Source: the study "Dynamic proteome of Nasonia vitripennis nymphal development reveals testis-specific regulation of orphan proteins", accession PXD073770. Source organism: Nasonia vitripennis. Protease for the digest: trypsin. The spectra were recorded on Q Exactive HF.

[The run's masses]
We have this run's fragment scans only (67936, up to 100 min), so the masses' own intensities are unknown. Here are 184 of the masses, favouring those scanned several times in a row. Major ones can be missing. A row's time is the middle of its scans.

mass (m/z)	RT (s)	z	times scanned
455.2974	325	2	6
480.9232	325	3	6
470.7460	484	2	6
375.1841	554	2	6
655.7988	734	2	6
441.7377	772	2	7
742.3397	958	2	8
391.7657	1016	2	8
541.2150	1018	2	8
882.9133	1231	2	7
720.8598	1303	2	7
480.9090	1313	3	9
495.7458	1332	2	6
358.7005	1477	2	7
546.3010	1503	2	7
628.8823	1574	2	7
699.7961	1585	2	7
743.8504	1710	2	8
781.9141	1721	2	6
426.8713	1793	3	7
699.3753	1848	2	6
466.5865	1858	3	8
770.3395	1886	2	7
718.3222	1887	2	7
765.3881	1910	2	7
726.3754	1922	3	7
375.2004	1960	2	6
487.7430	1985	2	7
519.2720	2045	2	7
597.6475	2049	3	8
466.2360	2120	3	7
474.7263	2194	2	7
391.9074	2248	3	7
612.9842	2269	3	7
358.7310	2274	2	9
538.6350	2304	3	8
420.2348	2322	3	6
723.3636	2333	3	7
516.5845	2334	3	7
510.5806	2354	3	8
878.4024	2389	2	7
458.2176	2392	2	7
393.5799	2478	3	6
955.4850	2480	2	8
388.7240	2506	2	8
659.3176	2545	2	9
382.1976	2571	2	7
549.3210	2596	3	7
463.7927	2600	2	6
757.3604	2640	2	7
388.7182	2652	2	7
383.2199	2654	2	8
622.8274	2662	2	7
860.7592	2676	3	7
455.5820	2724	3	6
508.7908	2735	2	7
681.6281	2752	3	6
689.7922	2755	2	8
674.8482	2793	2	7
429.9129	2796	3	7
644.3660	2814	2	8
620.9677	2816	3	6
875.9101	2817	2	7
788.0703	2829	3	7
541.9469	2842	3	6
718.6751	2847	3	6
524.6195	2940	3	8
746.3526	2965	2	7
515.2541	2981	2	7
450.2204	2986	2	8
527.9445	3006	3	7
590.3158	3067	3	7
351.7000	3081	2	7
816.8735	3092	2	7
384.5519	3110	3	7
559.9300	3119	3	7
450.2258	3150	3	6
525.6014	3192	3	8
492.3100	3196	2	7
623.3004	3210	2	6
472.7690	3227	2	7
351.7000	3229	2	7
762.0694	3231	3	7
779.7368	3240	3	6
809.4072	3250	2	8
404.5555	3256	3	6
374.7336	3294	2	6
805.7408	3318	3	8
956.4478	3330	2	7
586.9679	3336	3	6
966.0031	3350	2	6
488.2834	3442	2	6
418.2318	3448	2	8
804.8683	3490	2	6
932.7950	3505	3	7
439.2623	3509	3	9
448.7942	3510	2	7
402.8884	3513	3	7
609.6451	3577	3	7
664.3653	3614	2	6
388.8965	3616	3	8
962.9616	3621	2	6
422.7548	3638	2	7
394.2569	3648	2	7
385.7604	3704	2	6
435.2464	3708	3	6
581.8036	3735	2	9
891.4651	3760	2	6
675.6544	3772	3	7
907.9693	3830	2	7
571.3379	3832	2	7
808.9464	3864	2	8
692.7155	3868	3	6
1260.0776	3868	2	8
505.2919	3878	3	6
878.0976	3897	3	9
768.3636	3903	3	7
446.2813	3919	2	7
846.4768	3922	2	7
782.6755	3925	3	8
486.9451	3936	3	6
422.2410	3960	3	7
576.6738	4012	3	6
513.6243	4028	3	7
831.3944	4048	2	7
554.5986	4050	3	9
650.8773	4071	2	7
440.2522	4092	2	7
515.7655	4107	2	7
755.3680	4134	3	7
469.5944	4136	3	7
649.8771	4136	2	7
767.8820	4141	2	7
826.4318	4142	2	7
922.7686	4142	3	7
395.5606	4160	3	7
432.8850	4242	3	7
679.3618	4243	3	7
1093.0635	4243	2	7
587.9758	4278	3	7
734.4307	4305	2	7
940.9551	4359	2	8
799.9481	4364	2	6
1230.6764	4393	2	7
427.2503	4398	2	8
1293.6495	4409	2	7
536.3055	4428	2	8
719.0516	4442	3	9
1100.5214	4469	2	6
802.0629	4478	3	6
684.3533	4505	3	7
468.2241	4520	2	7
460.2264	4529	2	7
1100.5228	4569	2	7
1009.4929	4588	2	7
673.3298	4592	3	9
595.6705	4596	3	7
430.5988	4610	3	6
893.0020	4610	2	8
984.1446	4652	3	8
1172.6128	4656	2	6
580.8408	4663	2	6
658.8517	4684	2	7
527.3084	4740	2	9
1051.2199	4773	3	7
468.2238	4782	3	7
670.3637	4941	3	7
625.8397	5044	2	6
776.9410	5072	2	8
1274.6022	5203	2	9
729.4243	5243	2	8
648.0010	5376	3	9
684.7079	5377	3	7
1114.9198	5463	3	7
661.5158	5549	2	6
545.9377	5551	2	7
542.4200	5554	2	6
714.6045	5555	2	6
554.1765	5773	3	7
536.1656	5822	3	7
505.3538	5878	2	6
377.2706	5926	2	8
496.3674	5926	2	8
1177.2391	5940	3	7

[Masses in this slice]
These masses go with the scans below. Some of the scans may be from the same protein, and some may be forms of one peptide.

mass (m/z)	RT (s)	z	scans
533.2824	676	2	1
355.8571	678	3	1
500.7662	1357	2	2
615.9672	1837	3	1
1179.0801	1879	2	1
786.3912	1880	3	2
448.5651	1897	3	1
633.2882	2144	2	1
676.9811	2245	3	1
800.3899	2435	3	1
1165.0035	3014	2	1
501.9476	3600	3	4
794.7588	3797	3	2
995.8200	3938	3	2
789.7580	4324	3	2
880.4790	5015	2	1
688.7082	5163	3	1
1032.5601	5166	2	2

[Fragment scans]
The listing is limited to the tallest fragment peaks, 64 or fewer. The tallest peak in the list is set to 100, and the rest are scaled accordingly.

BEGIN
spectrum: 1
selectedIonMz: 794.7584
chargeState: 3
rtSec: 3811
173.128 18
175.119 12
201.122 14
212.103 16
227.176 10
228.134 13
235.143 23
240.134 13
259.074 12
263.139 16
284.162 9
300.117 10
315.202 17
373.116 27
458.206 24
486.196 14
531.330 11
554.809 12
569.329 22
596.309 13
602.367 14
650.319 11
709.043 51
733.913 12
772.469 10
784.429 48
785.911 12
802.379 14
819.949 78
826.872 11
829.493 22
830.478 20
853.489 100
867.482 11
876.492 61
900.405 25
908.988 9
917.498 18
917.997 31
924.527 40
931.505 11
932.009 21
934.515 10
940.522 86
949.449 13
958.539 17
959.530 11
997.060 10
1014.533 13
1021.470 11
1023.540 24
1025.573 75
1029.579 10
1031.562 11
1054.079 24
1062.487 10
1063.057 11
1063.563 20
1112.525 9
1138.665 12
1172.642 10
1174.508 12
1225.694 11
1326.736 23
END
Leading candidate: EKPPAFVATLHPM[+15.9949]TVVEGFPAK
Confidence: possible, 60%
Assignments: 315.202 (y3); 596.309 (y11(2+)); 1014.533 (y19(2+)); 1063.057 (y20(2+)); 709.043 (y20(3+)); 201.122 (y2-17); 240.134 (b2-18); 1063.563 (y20(2+) M+1)
Likely also present: YVTSLTAPINVGPTR (2+, m/z 794.94): 175.119 (y1); 263.139 (b2); 853.489 (y8); 924.527 (y9); 1025.573 (y10); 1138.665 (y11); 1225.694 (y12); 1326.736 (y13)

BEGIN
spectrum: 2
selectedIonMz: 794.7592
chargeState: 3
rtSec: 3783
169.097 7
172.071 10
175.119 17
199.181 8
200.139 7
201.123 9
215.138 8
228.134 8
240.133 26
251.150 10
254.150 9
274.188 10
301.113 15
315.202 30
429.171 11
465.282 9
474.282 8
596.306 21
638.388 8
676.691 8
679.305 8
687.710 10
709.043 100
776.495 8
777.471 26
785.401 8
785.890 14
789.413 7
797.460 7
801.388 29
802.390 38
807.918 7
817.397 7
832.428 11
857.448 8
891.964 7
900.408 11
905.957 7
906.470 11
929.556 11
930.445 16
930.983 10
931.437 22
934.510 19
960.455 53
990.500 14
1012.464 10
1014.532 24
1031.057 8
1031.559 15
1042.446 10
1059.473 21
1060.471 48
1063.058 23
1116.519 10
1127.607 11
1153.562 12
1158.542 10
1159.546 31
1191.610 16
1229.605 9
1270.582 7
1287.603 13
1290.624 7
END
Leading candidate: EKPPAFVATLHPM[+15.9949]TVVEGFPAK
Confidence: possible, 60%
Assignments: 315.202 (y3); 1191.610 (y11); 596.306 (y11(2+)); 1014.532 (y19(2+)); 676.691 (y19(3+)); 1063.058 (y20(2+)); 709.043 (y20(3+)); 200.139 (y2-18); 201.123 (y2-17); 1127.607 (y11-64); 1031.057 (y20-64(2+)); 240.133 (b2-18); 169.097 (b3-18(2+)); 1031.559 (y20-64(2+) M+1)
Likely also present: NGEQVEEPDDWLR (2+, m/z 793.86): 172.071 (b2); 175.119 (y1); 301.113 (b3); 429.171 (b4); 474.282 (y3); 801.388 (y6); 1059.473 (y8); 1158.542 (y9)

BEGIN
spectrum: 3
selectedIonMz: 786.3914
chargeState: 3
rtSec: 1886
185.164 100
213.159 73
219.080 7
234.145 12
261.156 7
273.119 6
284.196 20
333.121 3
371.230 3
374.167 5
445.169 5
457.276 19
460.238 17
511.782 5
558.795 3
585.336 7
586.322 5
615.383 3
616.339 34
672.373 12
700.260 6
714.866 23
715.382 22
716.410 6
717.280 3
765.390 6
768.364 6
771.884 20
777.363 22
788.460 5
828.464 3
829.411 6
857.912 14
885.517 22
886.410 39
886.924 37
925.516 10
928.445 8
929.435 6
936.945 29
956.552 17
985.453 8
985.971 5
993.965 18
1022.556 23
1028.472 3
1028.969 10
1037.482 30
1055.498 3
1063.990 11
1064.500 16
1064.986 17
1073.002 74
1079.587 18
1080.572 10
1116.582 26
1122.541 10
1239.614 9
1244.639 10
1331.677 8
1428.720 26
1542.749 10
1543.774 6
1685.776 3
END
Leading candidate: IVASNTGGDNPSQC[+57.0215]AVAVRPESK
Confidence: confident, 99%
Assignments: 234.145 (y2); 460.238 (y4); 616.339 (y5); 885.517 (y8); 956.552 (y9); 1116.582 (y10); 558.795 (y10(2+)); 1244.639 (y11); 1331.677 (y12); 1428.720 (y13); 714.866 (y13(2+)); 1542.749 (y14); 771.884 (y14(2+)); 829.411 (y15(2+)); 857.912 (y16(2+)); 886.410 (y17(2+)); 936.945 (y18(2+)); 993.965 (y19(2+)); 1037.482 (y20(2+)); 1073.002 (y21(2+)); 1122.541 (y22(2+)); 213.159 (b2); 284.196 (b3); 371.230 (b4); 586.322 (b6); 929.435 (b10); 928.445 (y18-17(2+)); 985.453 (y19-17(2+)); 1028.472 (y20-18(2+)); 1028.969 (y20-17(2+)); 1063.990 (y21-18(2+)); 1064.500 (y21-17(2+)); 185.164 (a2); 273.119 (internal ASN); 374.167 (internal ASNT)

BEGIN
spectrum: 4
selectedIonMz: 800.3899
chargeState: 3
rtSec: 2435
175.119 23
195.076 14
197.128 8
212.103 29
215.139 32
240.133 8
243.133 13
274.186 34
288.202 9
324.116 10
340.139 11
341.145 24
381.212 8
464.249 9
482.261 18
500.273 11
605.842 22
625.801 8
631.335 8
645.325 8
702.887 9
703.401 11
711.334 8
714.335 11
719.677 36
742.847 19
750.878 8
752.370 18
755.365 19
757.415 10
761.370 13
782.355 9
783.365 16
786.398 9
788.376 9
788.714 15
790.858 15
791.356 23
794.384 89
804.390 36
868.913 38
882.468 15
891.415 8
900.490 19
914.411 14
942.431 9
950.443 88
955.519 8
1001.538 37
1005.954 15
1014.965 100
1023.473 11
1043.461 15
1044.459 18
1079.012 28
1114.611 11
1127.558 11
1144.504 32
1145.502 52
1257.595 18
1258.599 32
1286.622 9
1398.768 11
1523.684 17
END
Leading candidate: ELKEYESVRDQNNYEVEVR
Confidence: confident, 99%
Assignments: 175.119 (y1); 274.186 (y2); 631.335 (y5); 711.334 (y11(2+)); 804.390 (y13(2+)); 868.913 (y14(2+)); 950.443 (y15(2+)); 1014.965 (y16(2+)); 1079.012 (y17(2+)); 719.677 (y17(3+)); 243.133 (b2); 500.273 (b4); 891.415 (y7-17); 1005.954 (y16-18(2+)); 482.261 (b4-18); 645.325 (b5-18); 215.139 (a2); 794.384 (prec-18(3+))

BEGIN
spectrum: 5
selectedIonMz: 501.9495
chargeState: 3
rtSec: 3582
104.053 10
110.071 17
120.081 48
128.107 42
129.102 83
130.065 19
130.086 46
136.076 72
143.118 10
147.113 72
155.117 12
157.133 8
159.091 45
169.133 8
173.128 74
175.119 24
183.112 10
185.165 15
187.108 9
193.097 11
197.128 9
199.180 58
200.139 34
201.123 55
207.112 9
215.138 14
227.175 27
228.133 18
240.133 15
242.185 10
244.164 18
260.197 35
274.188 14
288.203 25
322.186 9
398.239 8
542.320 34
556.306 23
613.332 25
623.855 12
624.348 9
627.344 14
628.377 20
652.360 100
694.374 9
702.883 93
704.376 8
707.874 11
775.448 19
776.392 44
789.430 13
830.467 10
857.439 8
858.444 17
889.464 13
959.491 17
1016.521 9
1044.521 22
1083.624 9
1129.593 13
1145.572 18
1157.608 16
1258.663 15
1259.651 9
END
Leading candidate: VTGYPRPSISWLK
Confidence: confident, 99%
Assignments: 147.113 (y1); 260.197 (y2); 1083.624 (y9); 542.320 (y9(2+)); 623.855 (y10(2+)); 652.360 (y11(2+)); 702.883 (y12(2+)); 201.123 (b2); 858.444 (b8); 129.102 (y1-18); 130.086 (y1-17); 242.185 (y2-18); 628.377 (y5-18); 694.374 (y12-17(2+)); 183.112 (b2-18); 240.133 (b3-18); 173.128 (a2); 136.076 (imm Y); 159.091 (imm W)

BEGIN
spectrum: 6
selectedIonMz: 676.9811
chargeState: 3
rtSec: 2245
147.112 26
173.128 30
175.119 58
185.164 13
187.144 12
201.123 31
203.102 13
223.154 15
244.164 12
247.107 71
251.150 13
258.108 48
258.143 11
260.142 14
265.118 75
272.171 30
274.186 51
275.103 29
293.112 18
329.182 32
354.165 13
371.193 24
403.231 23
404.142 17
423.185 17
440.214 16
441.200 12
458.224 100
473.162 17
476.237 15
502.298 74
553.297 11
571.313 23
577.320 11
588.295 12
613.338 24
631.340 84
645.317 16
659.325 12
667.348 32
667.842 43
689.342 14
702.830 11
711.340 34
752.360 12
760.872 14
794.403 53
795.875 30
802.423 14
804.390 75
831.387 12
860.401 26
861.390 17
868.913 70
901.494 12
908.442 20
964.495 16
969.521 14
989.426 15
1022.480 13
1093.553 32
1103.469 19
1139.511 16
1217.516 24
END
Relative to scan 4, this peptide measures about 370.23 Da lighter. Recurring here: scan 4's y1, y2, y5, y11(2+), y13(2+) and y14(2+).
Leading candidate: EYESVRDQNNYEVEVR
Confidence: confident, 99%
Assignments: 175.119 (y1); 274.186 (y2); 403.231 (y3); 502.298 (y4); 631.340 (y5); 794.403 (y6); 908.442 (y7); 1022.480 (y8); 711.340 (y11(2+)); 760.872 (y12(2+)); 804.390 (y13(2+)); 868.913 (y14(2+)); 293.112 (b2); 702.830 (y11-17(2+)); 752.360 (y12-17(2+)); 795.875 (y13-17(2+)); 860.401 (y14-17(2+)); 275.103 (b2-18); 404.142 (b3-18); 989.426 (b8-18); 1103.469 (b9-18); 1217.516 (b10-18); 265.118 (a2)

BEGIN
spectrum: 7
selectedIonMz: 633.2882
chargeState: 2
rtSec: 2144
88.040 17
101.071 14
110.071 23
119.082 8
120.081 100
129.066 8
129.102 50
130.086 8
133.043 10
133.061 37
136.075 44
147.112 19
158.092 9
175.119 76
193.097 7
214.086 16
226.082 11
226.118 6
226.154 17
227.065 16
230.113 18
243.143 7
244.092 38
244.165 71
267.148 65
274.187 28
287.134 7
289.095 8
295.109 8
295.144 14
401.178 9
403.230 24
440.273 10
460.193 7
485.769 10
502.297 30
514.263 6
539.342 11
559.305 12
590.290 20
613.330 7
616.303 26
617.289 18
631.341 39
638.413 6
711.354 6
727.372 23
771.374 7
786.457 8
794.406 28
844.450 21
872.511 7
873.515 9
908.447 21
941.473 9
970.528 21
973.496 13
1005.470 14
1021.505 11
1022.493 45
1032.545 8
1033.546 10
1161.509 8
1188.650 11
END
Compared with scan 6, this peptide measures about 763.36 Da lighter. The peaks in common include that scan's y1, y2, y3, y4, y5, y6, y7 and y8.
Leading candidate: DQNNYEVEVR
Confidence: probable, 90%
Assignments: 175.119 (y1); 274.187 (y2); 403.230 (y3); 502.297 (y4); 631.341 (y5); 794.406 (y6); 908.447 (y7); 1022.493 (y8); 244.092 (b2); 158.092 (y1-17); 613.330 (y5-18); 1005.470 (y8-17); 226.082 (b2-18); 227.065 (b2-17); 88.040 (a1); 101.071 (imm Q); 136.075 (imm Y)

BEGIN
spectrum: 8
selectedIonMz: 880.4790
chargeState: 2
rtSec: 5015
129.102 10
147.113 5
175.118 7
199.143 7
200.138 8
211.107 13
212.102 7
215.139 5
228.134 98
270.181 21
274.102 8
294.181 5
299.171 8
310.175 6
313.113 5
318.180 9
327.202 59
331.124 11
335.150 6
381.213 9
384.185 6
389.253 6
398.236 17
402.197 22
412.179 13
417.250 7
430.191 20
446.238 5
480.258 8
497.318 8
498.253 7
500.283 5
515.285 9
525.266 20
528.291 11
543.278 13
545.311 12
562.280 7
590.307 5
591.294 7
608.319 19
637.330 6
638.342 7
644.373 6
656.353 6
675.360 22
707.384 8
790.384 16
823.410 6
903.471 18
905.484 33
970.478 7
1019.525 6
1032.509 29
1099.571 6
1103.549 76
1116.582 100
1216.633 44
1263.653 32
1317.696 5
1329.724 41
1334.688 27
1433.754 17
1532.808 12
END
Leading candidate: VQVVAFPNPTVQWFK
Confidence: confident, 99%
Assignments: 147.113 (y1); 294.181 (y2); 480.258 (y3); 608.319 (y4); 707.384 (y5); 905.484 (y7); 1019.525 (y8); 1116.582 (y9); 1263.653 (y10); 1334.688 (y11); 1433.754 (y12); 1532.808 (y13); 228.134 (b2); 327.202 (b3); 644.373 (b6); 129.102 (y1-18); 590.307 (y4-18); 591.294 (y4-17); 1099.571 (y9-17); 211.107 (b2-17); 310.175 (b3-17); 200.138 (a2); 199.143 (internal VV); 212.102 (internal PN); 270.181 (internal VVA); 318.180 (internal VAF); 398.236 (internal QVVA); 417.250 (internal VVAF); 637.330 (internal PNPTVQ)
Likely also present: TGDGVLIAEIDLNLC[+57.0215]R (2+, m/z 879.96): 175.118 (y1); 274.102 (b3); 331.124 (b4); 335.150 (y2); 430.191 (b5); 543.278 (b6); 675.360 (y5); 790.384 (y6); 903.471 (y7); 1032.509 (y8); 1103.549 (y9); 1216.633 (y10); 1329.724 (y11)

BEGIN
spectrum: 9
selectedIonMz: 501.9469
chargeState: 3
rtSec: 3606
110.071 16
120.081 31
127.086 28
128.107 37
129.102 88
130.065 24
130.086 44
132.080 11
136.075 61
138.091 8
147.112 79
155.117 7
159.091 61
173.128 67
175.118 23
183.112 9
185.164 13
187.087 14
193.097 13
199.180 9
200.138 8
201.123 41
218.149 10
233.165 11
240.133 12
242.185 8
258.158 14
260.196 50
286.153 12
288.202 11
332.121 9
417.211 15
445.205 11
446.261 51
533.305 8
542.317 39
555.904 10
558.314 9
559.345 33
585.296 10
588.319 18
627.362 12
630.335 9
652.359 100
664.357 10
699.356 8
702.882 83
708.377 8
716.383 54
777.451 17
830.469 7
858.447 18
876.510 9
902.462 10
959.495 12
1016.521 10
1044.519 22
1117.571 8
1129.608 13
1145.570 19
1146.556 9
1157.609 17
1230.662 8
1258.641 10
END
The same precursor as scan 5 and at about the same time. Shared peaks include that scan's b2, b8, y1, y2, y9(2+), y11(2+) and y12(2+).
Leading candidate: VTGYPRPSISWLK
Confidence: confident, 99%
Assignments: 147.112 (y1); 260.196 (y2); 533.305 (y4); 830.469 (y7); 542.317 (y9(2+)); 652.359 (y11(2+)); 702.882 (y12(2+)); 201.123 (b2); 858.447 (b8); 129.102 (y1-18); 130.086 (y1-17); 242.185 (y2-18); 183.112 (b2-18); 240.133 (b3-18); 173.128 (a2); 136.075 (imm Y); 159.091 (imm W)

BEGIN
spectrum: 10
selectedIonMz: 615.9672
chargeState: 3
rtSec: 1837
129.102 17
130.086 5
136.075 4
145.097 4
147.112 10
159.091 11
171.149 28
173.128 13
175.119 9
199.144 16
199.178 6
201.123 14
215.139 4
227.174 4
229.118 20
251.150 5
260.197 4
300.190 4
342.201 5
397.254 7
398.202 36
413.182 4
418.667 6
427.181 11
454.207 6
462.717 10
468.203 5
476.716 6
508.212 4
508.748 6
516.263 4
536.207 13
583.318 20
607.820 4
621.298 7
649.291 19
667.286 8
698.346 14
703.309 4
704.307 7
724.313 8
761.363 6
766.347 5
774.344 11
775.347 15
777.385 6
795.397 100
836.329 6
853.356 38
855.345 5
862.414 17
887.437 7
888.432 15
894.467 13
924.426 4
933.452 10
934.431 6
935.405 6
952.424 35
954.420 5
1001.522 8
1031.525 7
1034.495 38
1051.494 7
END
Leading candidate: WTHNGQEVVPDGEHLK
Confidence: confident, 99%
Assignments: 147.112 (y1); 260.197 (y2); 397.254 (y3); 583.318 (y5); 698.346 (y6); 795.397 (y7); 398.202 (y7(2+)); 894.467 (y8); 724.313 (b6); 853.356 (b7); 427.181 (b7(2+)); 952.424 (b8); 476.716 (b8(2+)); 1051.494 (b9); 129.102 (y1-18); 130.086 (y1-17); 777.385 (y7-18); 836.329 (b7-17); 418.667 (b7-17(2+)); 935.405 (b8-17); 468.203 (b8-17(2+)); 924.426 (a8); 201.123 (internal EV-28); 229.118 (internal EV); 251.150 (internal HL); 536.207 (internal PDGEH); 649.291 (internal PDGEHL); 159.091 (imm W)
Likely also present: VVTATDDAELAK (2+, m/z 616.82): 199.144 (b2); 300.190 (b3); 761.363 (y7); 862.414 (y8); 933.452 (y9); 1034.495 (y10)

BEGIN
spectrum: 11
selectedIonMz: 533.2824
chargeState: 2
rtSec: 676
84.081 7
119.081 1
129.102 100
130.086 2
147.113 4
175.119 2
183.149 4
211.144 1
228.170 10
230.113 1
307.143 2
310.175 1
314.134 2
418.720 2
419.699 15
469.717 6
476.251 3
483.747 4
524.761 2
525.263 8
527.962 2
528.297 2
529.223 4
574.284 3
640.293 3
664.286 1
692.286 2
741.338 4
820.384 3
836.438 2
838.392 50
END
Leading candidate: VKPTDSGAYK
Confidence: confident, 99%
Assignments: 147.113 (y1); 310.175 (y2); 525.263 (y5); 640.293 (y6); 741.338 (y7); 838.392 (y8); 419.699 (y8(2+)); 483.747 (y9(2+)); 228.170 (b2); 129.102 (y1-18); 130.086 (y1-17); 820.384 (y8-18); 211.144 (b2-17); 314.134 (internal PTD); 529.223 (internal PTDSGA); 84.081 (imm K-17)

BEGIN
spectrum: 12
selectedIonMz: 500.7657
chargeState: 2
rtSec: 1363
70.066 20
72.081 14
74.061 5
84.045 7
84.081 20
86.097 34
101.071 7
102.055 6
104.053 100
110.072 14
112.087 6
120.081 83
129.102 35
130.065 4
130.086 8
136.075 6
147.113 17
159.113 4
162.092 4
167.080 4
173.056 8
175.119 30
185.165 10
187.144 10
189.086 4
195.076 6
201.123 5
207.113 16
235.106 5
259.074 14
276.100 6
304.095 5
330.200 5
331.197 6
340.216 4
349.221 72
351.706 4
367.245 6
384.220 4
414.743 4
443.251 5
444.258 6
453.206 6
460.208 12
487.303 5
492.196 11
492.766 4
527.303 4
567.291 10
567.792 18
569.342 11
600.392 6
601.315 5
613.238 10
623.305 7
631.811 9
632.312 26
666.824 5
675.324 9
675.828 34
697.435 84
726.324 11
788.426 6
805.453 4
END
Leading candidate: DGMPLRPSK
Confidence: confident, 99%
Assignments: 147.113 (y1); 331.197 (y3); 487.303 (y4); 697.435 (y6); 349.221 (y6(2+)); 414.743 (y7(2+)); 443.251 (y8(2+)); 173.056 (b2); 304.095 (b3); 129.102 (y1-18); 130.086 (y1-17); 340.216 (y6-18(2+)); 276.100 (a3); 367.245 (internal PLR); 70.066 (imm P); 84.081 (imm K-17); 86.097 (imm L/I); 104.053 (imm M); 112.087 (imm R-17)

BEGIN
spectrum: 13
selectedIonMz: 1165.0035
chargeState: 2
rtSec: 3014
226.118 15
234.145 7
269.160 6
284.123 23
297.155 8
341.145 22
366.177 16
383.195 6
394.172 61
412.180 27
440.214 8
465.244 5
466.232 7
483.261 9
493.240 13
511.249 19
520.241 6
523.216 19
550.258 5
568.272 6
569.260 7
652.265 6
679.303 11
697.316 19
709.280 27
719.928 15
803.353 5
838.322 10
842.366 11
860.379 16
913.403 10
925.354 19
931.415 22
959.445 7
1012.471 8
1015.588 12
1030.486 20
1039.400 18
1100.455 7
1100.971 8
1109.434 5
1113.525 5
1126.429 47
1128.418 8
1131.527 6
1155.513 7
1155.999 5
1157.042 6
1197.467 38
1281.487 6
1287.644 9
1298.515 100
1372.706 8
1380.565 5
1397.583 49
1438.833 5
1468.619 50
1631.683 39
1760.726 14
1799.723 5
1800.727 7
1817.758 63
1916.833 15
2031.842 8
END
Leading candidate: AGPADVGEYAVTASNSEGEEC[+57.0215]SK via the M+1 peak
Confidence: confident, 99%
Assignments: 234.145 (y2); 394.172 (y3); 523.216 (y4); 652.265 (y5); 709.280 (y6); 838.322 (y7); 925.354 (y8); 1039.400 (y9); 1126.429 (y10); 1197.467 (y11); 1298.515 (y12); 1397.583 (y13); 1468.619 (y14); 1631.683 (y15); 1760.726 (y16); 1817.758 (y17); 1916.833 (y18); 2031.842 (y19); 226.118 (b3); 297.155 (b4); 412.180 (b5); 511.249 (b6); 568.272 (b7); 697.316 (b8); 860.379 (b9); 931.415 (b10); 1030.486 (b11); 1131.527 (b12); 1281.487 (y12-17); 1380.565 (y13-17); 1799.723 (y17-18); 1800.727 (y17-17); 493.240 (b6-18); 550.258 (b7-18); 679.303 (b8-18); 842.366 (b9-18); 913.403 (b10-18); 1012.471 (b11-18); 1113.525 (b12-18); 269.160 (a4); 1155.999 (prec-17(2+)); 284.123 (internal PAD); 341.145 (internal GPAD); 383.195 (internal PADV); 440.214 (internal PADVG); 569.260 (internal PADVGE)

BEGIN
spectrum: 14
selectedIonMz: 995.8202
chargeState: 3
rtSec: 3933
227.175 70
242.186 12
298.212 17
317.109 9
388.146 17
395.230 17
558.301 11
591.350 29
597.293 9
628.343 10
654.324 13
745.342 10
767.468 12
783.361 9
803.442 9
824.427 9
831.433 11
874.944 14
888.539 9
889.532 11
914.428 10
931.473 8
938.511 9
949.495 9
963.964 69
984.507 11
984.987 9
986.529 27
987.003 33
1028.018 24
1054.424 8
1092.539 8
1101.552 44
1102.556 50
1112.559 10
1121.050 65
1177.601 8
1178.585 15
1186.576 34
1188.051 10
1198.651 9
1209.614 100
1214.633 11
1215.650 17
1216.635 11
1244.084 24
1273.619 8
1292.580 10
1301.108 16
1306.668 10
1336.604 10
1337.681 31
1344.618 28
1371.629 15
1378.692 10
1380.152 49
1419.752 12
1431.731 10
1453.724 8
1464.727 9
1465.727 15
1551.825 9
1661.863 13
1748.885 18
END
Leading candidate: ILASNDMGESSEEATLKPYTEQPVFTK
Confidence: confident, 99%
Assignments: 395.230 (y3); 591.350 (y5); 949.495 (y8); 1112.559 (y9); 1209.614 (y10); 1551.825 (y13); 984.507 (y17(2+)); 1028.018 (y18(2+)); 1092.539 (y19(2+)); 1121.050 (y20(2+)); 1186.576 (y21(2+)); 1244.084 (y22(2+)); 1301.108 (y23(2+)); 1344.618 (y24(2+)); 1380.152 (y25(2+)); 227.175 (b2); 298.212 (b3); 831.433 (y7-17); 1292.580 (y23-17(2+)); 1371.629 (y25-17(2+)); 597.293 (b6-17); 242.186 (internal LK); 317.109 (internal SND); 388.146 (internal ASND)

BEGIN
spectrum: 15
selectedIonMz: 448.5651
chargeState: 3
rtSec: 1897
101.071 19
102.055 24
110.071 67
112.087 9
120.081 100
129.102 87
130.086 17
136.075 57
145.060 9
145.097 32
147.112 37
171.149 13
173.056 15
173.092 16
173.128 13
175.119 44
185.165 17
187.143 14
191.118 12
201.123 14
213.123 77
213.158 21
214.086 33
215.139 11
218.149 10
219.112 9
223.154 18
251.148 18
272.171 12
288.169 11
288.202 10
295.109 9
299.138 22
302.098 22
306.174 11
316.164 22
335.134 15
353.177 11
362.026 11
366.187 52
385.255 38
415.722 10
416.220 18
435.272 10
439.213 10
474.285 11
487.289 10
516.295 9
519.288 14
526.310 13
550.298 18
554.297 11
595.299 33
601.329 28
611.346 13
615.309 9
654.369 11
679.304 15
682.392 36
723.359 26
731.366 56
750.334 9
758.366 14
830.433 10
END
Leading candidate: DGEIVVPDDRTK
Confidence: confident, 99%
Assignments: 147.112 (y1); 519.288 (y4); 731.366 (y6); 366.187 (y6(2+)); 830.433 (y7); 415.722 (y7(2+)); 173.056 (b2); 302.098 (b3); 129.102 (y1-18); 130.086 (y1-17); 145.060 (a2); 102.055 (imm E); 112.087 (imm R-17)

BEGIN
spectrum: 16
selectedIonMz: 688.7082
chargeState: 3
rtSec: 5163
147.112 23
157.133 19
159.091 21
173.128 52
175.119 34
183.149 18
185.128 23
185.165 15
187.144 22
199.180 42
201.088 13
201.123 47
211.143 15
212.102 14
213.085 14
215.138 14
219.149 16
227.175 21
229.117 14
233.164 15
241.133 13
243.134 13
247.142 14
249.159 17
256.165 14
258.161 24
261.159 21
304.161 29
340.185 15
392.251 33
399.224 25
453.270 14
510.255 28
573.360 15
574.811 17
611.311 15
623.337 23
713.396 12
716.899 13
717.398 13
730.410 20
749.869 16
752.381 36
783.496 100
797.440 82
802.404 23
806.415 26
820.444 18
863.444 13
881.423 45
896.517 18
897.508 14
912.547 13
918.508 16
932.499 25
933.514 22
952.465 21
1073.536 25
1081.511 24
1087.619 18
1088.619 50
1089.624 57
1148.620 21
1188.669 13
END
Leading candidate: SLPPSLDLEEAEPLELLAK
Confidence: probable, 90%
Assignments: 147.112 (y1); 573.360 (y5); 783.496 (y7); 392.251 (y7(2+)); 912.547 (y8); 932.499 (y17(2+)); 201.123 (b2); 173.128 (a2); 340.185 (internal EPL); 453.270 (internal PLEL); 510.255 (internal PPSLD); 623.337 (internal PPSLDL)

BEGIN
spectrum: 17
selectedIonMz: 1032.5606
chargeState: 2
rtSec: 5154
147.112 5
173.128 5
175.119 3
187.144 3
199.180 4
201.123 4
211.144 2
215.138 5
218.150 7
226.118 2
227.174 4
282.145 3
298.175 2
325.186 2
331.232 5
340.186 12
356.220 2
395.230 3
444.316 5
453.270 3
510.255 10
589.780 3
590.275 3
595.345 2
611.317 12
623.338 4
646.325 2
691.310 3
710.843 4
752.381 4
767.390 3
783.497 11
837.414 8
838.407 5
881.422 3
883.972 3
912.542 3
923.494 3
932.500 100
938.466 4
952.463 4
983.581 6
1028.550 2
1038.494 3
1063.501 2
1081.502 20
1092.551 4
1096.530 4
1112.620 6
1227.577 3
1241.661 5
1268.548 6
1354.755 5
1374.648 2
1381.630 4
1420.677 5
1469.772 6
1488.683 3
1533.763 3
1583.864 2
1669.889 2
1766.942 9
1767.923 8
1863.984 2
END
The same neutral mass as scan 16, in a different charge state and at about the same time. Recurring here: scan 16's b2, y1, y7, y8 and y17(2+).
Leading candidate: SLPPSLDLEEAEPLELLAK
Confidence: confident, 99%
Assignments: 147.112 (y1); 218.150 (y2); 331.232 (y3); 444.316 (y4); 783.497 (y7); 912.542 (y8); 983.581 (y9); 1112.620 (y10); 1241.661 (y11); 1354.755 (y12); 1469.772 (y13); 1669.889 (y15); 1766.942 (y16); 883.972 (y16(2+)); 1863.984 (y17); 932.500 (y17(2+)); 201.123 (b2); 298.175 (b3); 395.230 (b4); 595.345 (b6); 923.494 (y17-18(2+)); 173.128 (a2); 199.180 (internal LL-28); 211.144 (internal LP); 227.174 (internal LL); 282.145 (internal PPS); 340.186 (internal EPL); 356.220 (internal LEL); 453.270 (internal PLEL); 510.255 (internal PPSLD); 623.338 (internal PPSLDL)

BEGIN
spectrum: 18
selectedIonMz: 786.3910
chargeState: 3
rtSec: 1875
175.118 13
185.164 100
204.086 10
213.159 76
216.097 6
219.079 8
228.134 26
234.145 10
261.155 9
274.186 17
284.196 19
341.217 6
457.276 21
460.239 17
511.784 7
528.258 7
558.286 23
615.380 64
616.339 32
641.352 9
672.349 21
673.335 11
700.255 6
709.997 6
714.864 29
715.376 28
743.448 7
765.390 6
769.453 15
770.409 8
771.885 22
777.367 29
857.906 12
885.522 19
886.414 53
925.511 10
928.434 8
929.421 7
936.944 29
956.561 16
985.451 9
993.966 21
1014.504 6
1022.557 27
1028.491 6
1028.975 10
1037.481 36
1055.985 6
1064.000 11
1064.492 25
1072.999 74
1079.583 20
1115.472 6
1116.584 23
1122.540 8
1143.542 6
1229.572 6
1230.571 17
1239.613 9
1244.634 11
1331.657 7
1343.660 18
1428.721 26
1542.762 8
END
The same precursor as scan 3 and at about the same time. Recurring here: that scan's y14(2+), y16(2+), y17(2+), y18(2+), y19(2+), y20(2+), y21(2+) and y22(2+).
Leading candidate: IVASNTGGDNPSQC[+57.0215]AVAVRPESK
Confidence: confident, 99%
Assignments: 234.145 (y2); 460.239 (y4); 616.339 (y5); 1116.584 (y10); 1244.634 (y11); 1331.657 (y12); 1428.721 (y13); 714.864 (y13(2+)); 1542.762 (y14); 771.885 (y14(2+)); 857.906 (y16(2+)); 886.414 (y17(2+)); 936.944 (y18(2+)); 993.966 (y19(2+)); 1037.481 (y20(2+)); 1072.999 (y21(2+)); 1122.540 (y22(2+)); 213.159 (b2); 284.196 (b3); 929.421 (b10); 928.434 (y18-17(2+)); 985.451 (y19-17(2+)); 1028.975 (y20-17(2+)); 1064.000 (y21-18(2+)); 1064.492 (y21-17(2+)); 185.164 (a2); 216.097 (internal NT); 341.217 (internal AVAV)

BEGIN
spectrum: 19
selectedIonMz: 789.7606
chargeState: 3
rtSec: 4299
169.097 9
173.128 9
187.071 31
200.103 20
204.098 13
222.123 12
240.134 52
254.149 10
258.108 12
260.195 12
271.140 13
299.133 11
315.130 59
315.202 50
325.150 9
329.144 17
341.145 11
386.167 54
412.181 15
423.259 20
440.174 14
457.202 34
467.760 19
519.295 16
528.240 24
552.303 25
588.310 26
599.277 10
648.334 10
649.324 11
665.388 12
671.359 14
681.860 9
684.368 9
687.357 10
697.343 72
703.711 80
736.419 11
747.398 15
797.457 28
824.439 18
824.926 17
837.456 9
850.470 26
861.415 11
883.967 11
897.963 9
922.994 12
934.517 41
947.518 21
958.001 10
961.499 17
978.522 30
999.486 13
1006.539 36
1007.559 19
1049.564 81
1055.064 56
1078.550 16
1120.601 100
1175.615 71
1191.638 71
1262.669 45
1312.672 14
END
Leading candidate: EKPPAFVATLHPMTVVEGFPAK via the M+1 peak
Confidence: confident, 99%
Assignments: 315.202 (y3); 519.295 (y5); 648.334 (y6); 747.398 (y7); 947.518 (y9); 1078.550 (y10); 1175.615 (y11); 588.310 (y11(2+)); 1312.672 (y12); 958.001 (y18(2+)); 1006.539 (y19(2+)); 671.359 (y19(3+)); 1055.064 (y20(2+)); 703.711 (y20(3+)); 1191.638 (b11); 240.134 (b2-18); 169.097 (b3-18(2+))

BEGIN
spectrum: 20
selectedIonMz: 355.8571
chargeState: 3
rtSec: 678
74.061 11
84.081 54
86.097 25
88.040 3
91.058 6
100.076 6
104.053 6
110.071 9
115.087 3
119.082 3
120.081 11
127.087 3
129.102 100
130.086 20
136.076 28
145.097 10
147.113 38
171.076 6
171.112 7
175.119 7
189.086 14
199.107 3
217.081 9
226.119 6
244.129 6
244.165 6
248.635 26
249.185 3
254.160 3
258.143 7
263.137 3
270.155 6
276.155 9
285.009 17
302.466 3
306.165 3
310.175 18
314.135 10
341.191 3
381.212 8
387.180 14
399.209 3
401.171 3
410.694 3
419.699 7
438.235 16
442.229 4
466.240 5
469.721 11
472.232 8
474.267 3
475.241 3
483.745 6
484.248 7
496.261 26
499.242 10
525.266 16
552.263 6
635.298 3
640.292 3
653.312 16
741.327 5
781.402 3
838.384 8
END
The same neutral mass as scan 11, in a different charge state and at about the same time. Shared peaks include that scan's y1, y2, y5, y6, y8, y8(2+) and y9(2+).
Leading candidate: VKPTDSGAYK
Confidence: confident, 99%
Assignments: 147.113 (y1); 74.061 (y1(2+)); 310.175 (y2); 381.212 (y3); 438.235 (y4); 525.266 (y5); 263.137 (y5(2+)); 640.292 (y6); 838.384 (y8); 419.699 (y8(2+)); 483.745 (y9(2+)); 129.102 (y1-18); 130.086 (y1-17); 410.694 (y8-18(2+)); 314.135 (internal PTD); 442.229 (internal KPTD); 84.081 (imm K-17); 88.040 (imm D); 136.076 (imm Y); 484.248 (y9(2+) M+1)

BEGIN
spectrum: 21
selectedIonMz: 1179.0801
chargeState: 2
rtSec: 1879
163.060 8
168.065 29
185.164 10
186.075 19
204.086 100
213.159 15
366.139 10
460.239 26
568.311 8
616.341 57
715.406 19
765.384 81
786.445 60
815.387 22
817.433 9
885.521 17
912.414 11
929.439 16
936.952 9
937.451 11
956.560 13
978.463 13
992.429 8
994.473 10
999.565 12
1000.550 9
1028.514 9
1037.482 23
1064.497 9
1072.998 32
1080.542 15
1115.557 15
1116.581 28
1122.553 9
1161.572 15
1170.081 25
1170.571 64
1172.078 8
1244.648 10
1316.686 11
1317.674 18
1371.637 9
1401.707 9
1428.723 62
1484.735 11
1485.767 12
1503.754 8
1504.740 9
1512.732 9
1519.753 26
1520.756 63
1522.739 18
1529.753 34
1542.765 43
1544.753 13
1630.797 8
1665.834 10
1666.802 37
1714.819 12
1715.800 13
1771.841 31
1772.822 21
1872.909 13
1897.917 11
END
Same neutral mass as scan 18, at another charge and at about the same time. Shared peaks include scan 18's y5, y10, y11, y13, y14, y18(2+), y20(2+) and y21(2+).
Leading candidate: IVASNTGGDNPSQC[+57.0215]AVAVRPESK
Confidence: confident, 99%
Assignments: 460.239 (y4); 616.341 (y5); 715.406 (y6); 786.445 (y7); 885.521 (y8); 956.560 (y9); 1116.581 (y10); 1244.648 (y11); 1428.723 (y13); 1542.765 (y14); 1714.819 (y16); 1771.841 (y17); 1872.909 (y18); 936.952 (y18(2+)); 1037.482 (y20(2+)); 1072.998 (y21(2+)); 213.159 (b2); 815.387 (b9); 929.439 (b10); 1897.917 (b19); 1064.497 (y21-17(2+)); 568.311 (b6-18); 912.414 (b10-17); 185.164 (a2); 1170.081 (prec-18(2+)); 1170.571 (prec-17(2+)); 937.451 (y18(2+) M+1)

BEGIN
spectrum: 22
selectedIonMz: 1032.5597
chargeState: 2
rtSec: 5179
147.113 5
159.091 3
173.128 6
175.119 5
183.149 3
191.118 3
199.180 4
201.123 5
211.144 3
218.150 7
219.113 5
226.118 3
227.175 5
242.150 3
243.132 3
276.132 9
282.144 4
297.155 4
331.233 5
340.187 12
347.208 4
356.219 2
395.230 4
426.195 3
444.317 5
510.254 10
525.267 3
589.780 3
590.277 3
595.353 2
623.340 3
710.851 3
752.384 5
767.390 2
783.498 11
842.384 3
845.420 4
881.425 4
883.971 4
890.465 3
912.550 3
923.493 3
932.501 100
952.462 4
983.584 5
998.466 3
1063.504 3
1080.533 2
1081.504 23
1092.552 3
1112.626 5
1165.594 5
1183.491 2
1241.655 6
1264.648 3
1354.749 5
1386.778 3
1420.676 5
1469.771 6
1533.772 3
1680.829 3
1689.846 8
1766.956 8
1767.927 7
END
Same precursor as scan 17 and at about the same time. Recurring here: that scan's y9, y10, y11, y12, y13, y16, y16(2+) and y17(2+).
Leading candidate: SLPPSLDLEEAEPLELLAK
Confidence: confident, 99%
Assignments: 147.113 (y1); 218.150 (y2); 331.233 (y3); 444.317 (y4); 783.498 (y7); 912.550 (y8); 983.584 (y9); 1112.626 (y10); 1241.655 (y11); 1354.749 (y12); 1469.771 (y13); 1766.956 (y16); 883.971 (y16(2+)); 932.501 (y17(2+)); 201.123 (b2); 395.230 (b4); 595.353 (b6); 923.493 (y17-18(2+)); 173.128 (a2); 183.149 (internal LP-28); 199.180 (internal LL-28); 211.144 (internal LP); 227.175 (internal LL); 243.132 (internal LE); 282.144 (internal PPS); 340.187 (internal EPL); 356.219 (internal LEL); 510.254 (internal PPSLD); 623.340 (internal PPSLDL)
Likely also present: AFGVPAQEVFQTVDLWEK (2+, m/z 1032.52): 219.113 (b2); 276.132 (b3); 890.465 (y7); 1165.594 (y9); 1689.846 (y14)

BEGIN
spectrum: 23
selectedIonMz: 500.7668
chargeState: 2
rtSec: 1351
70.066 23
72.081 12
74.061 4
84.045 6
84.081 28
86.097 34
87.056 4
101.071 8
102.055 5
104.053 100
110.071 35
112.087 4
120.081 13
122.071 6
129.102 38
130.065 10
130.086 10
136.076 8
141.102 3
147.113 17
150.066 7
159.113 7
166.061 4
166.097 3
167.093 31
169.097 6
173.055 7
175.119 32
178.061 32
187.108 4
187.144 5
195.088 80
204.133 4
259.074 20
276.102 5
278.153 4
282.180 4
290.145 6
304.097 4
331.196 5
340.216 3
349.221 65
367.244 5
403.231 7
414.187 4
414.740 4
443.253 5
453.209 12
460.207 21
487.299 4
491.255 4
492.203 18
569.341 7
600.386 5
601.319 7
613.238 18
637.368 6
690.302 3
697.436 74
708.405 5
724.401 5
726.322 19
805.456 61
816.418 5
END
Same precursor as scan 12 and at about the same time. The peaks in common include that scan's b3, y1, y3, y4, y6, y6(2+), y7(2+) and y8(2+).
Leading candidate: DGMPLRPSK
Confidence: confident, 99%
Assignments: 147.113 (y1); 331.196 (y3); 487.299 (y4); 600.386 (y5); 697.436 (y6); 349.221 (y6(2+)); 414.740 (y7(2+)); 443.253 (y8(2+)); 173.055 (b2); 304.097 (b3); 129.102 (y1-18); 130.086 (y1-17); 340.216 (y6-18(2+)); 276.102 (a3); 367.244 (internal PLR); 70.066 (imm P); 84.081 (imm K-17); 86.097 (imm L/I); 104.053 (imm M); 112.087 (imm R-17)

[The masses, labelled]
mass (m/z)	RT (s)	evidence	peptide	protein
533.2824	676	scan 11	VKPTDSGAYK	Obscurin (A0A7M7QAM3)
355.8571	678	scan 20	VKPTDSGAYK	Obscurin (A0A7M7QAM3)
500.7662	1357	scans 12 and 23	DGMPLRPSK	Obscurin (A0A7M7QAM3)
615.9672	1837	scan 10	WTHNGQEVVPDGEHLK	Obscurin (A0A7M7QAM3)
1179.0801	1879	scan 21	IVASNTGGDNPSQC[+57.0215]AVAVRPESK	Obscurin (A0A7M7QAM3)
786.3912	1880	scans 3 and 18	IVASNTGGDNPSQC[+57.0215]AVAVRPESK	Obscurin (A0A7M7QAM3)
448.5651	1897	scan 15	DGEIVVPDDRTK	Obscurin (A0A7M7QAM3)
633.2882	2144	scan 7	DQNNYEVEVR	Obscurin (A0A7M7QAM3)
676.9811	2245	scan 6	EYESVRDQNNYEVEVR	Obscurin (A0A7M7QAM3)
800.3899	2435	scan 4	ELKEYESVRDQNNYEVEVR	Obscurin (A0A7M7QAM3)
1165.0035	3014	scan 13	AGPADVGEYAVTASNSEGEEC[+57.0215]SK via the M+1 peak	Obscurin (A0A7M7QAM3)
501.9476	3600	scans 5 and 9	VTGYPRPSISWLK	Obscurin (A0A7M7QAM3)
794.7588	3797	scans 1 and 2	EKPPAFVATLHPM[+15.9949]TVVEGFPAK (uncertain)	Obscurin (A0A7M7QAM3), if the peptide is right
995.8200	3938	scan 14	ILASNDMGESSEEATLKPYTEQPVFTK	Obscurin (A0A7M7QAM3)
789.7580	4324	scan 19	EKPPAFVATLHPMTVVEGFPAK via the M+1 peak	Obscurin (A0A7M7QAM3)
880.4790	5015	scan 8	VQVVAFPNPTVQWFK	Obscurin (A0A7M7QAM3)
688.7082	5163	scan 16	SLPPSLDLEEAEPLELLAK	Obscurin (A0A7M7QAM3)
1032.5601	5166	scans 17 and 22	SLPPSLDLEEAEPLELLAK	Obscurin (A0A7M7QAM3)

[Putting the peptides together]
- Scans 3, 4, 5, 6, 7, 8, 9, 10, 11, 12, 13, 14, 15, 16, 17, 18, 19, 20, 21, 22 and 23: 14 peptides of Obscurin (A0A7M7QAM3). These scans cover residues 3663-3721, 3789-3807, 3821-3832, 3848-3880, 3903-3926, 3976-3997, 4012-4027 and 4043-4065 of its 5796 residues. Scans 1 and 2 may belong here too.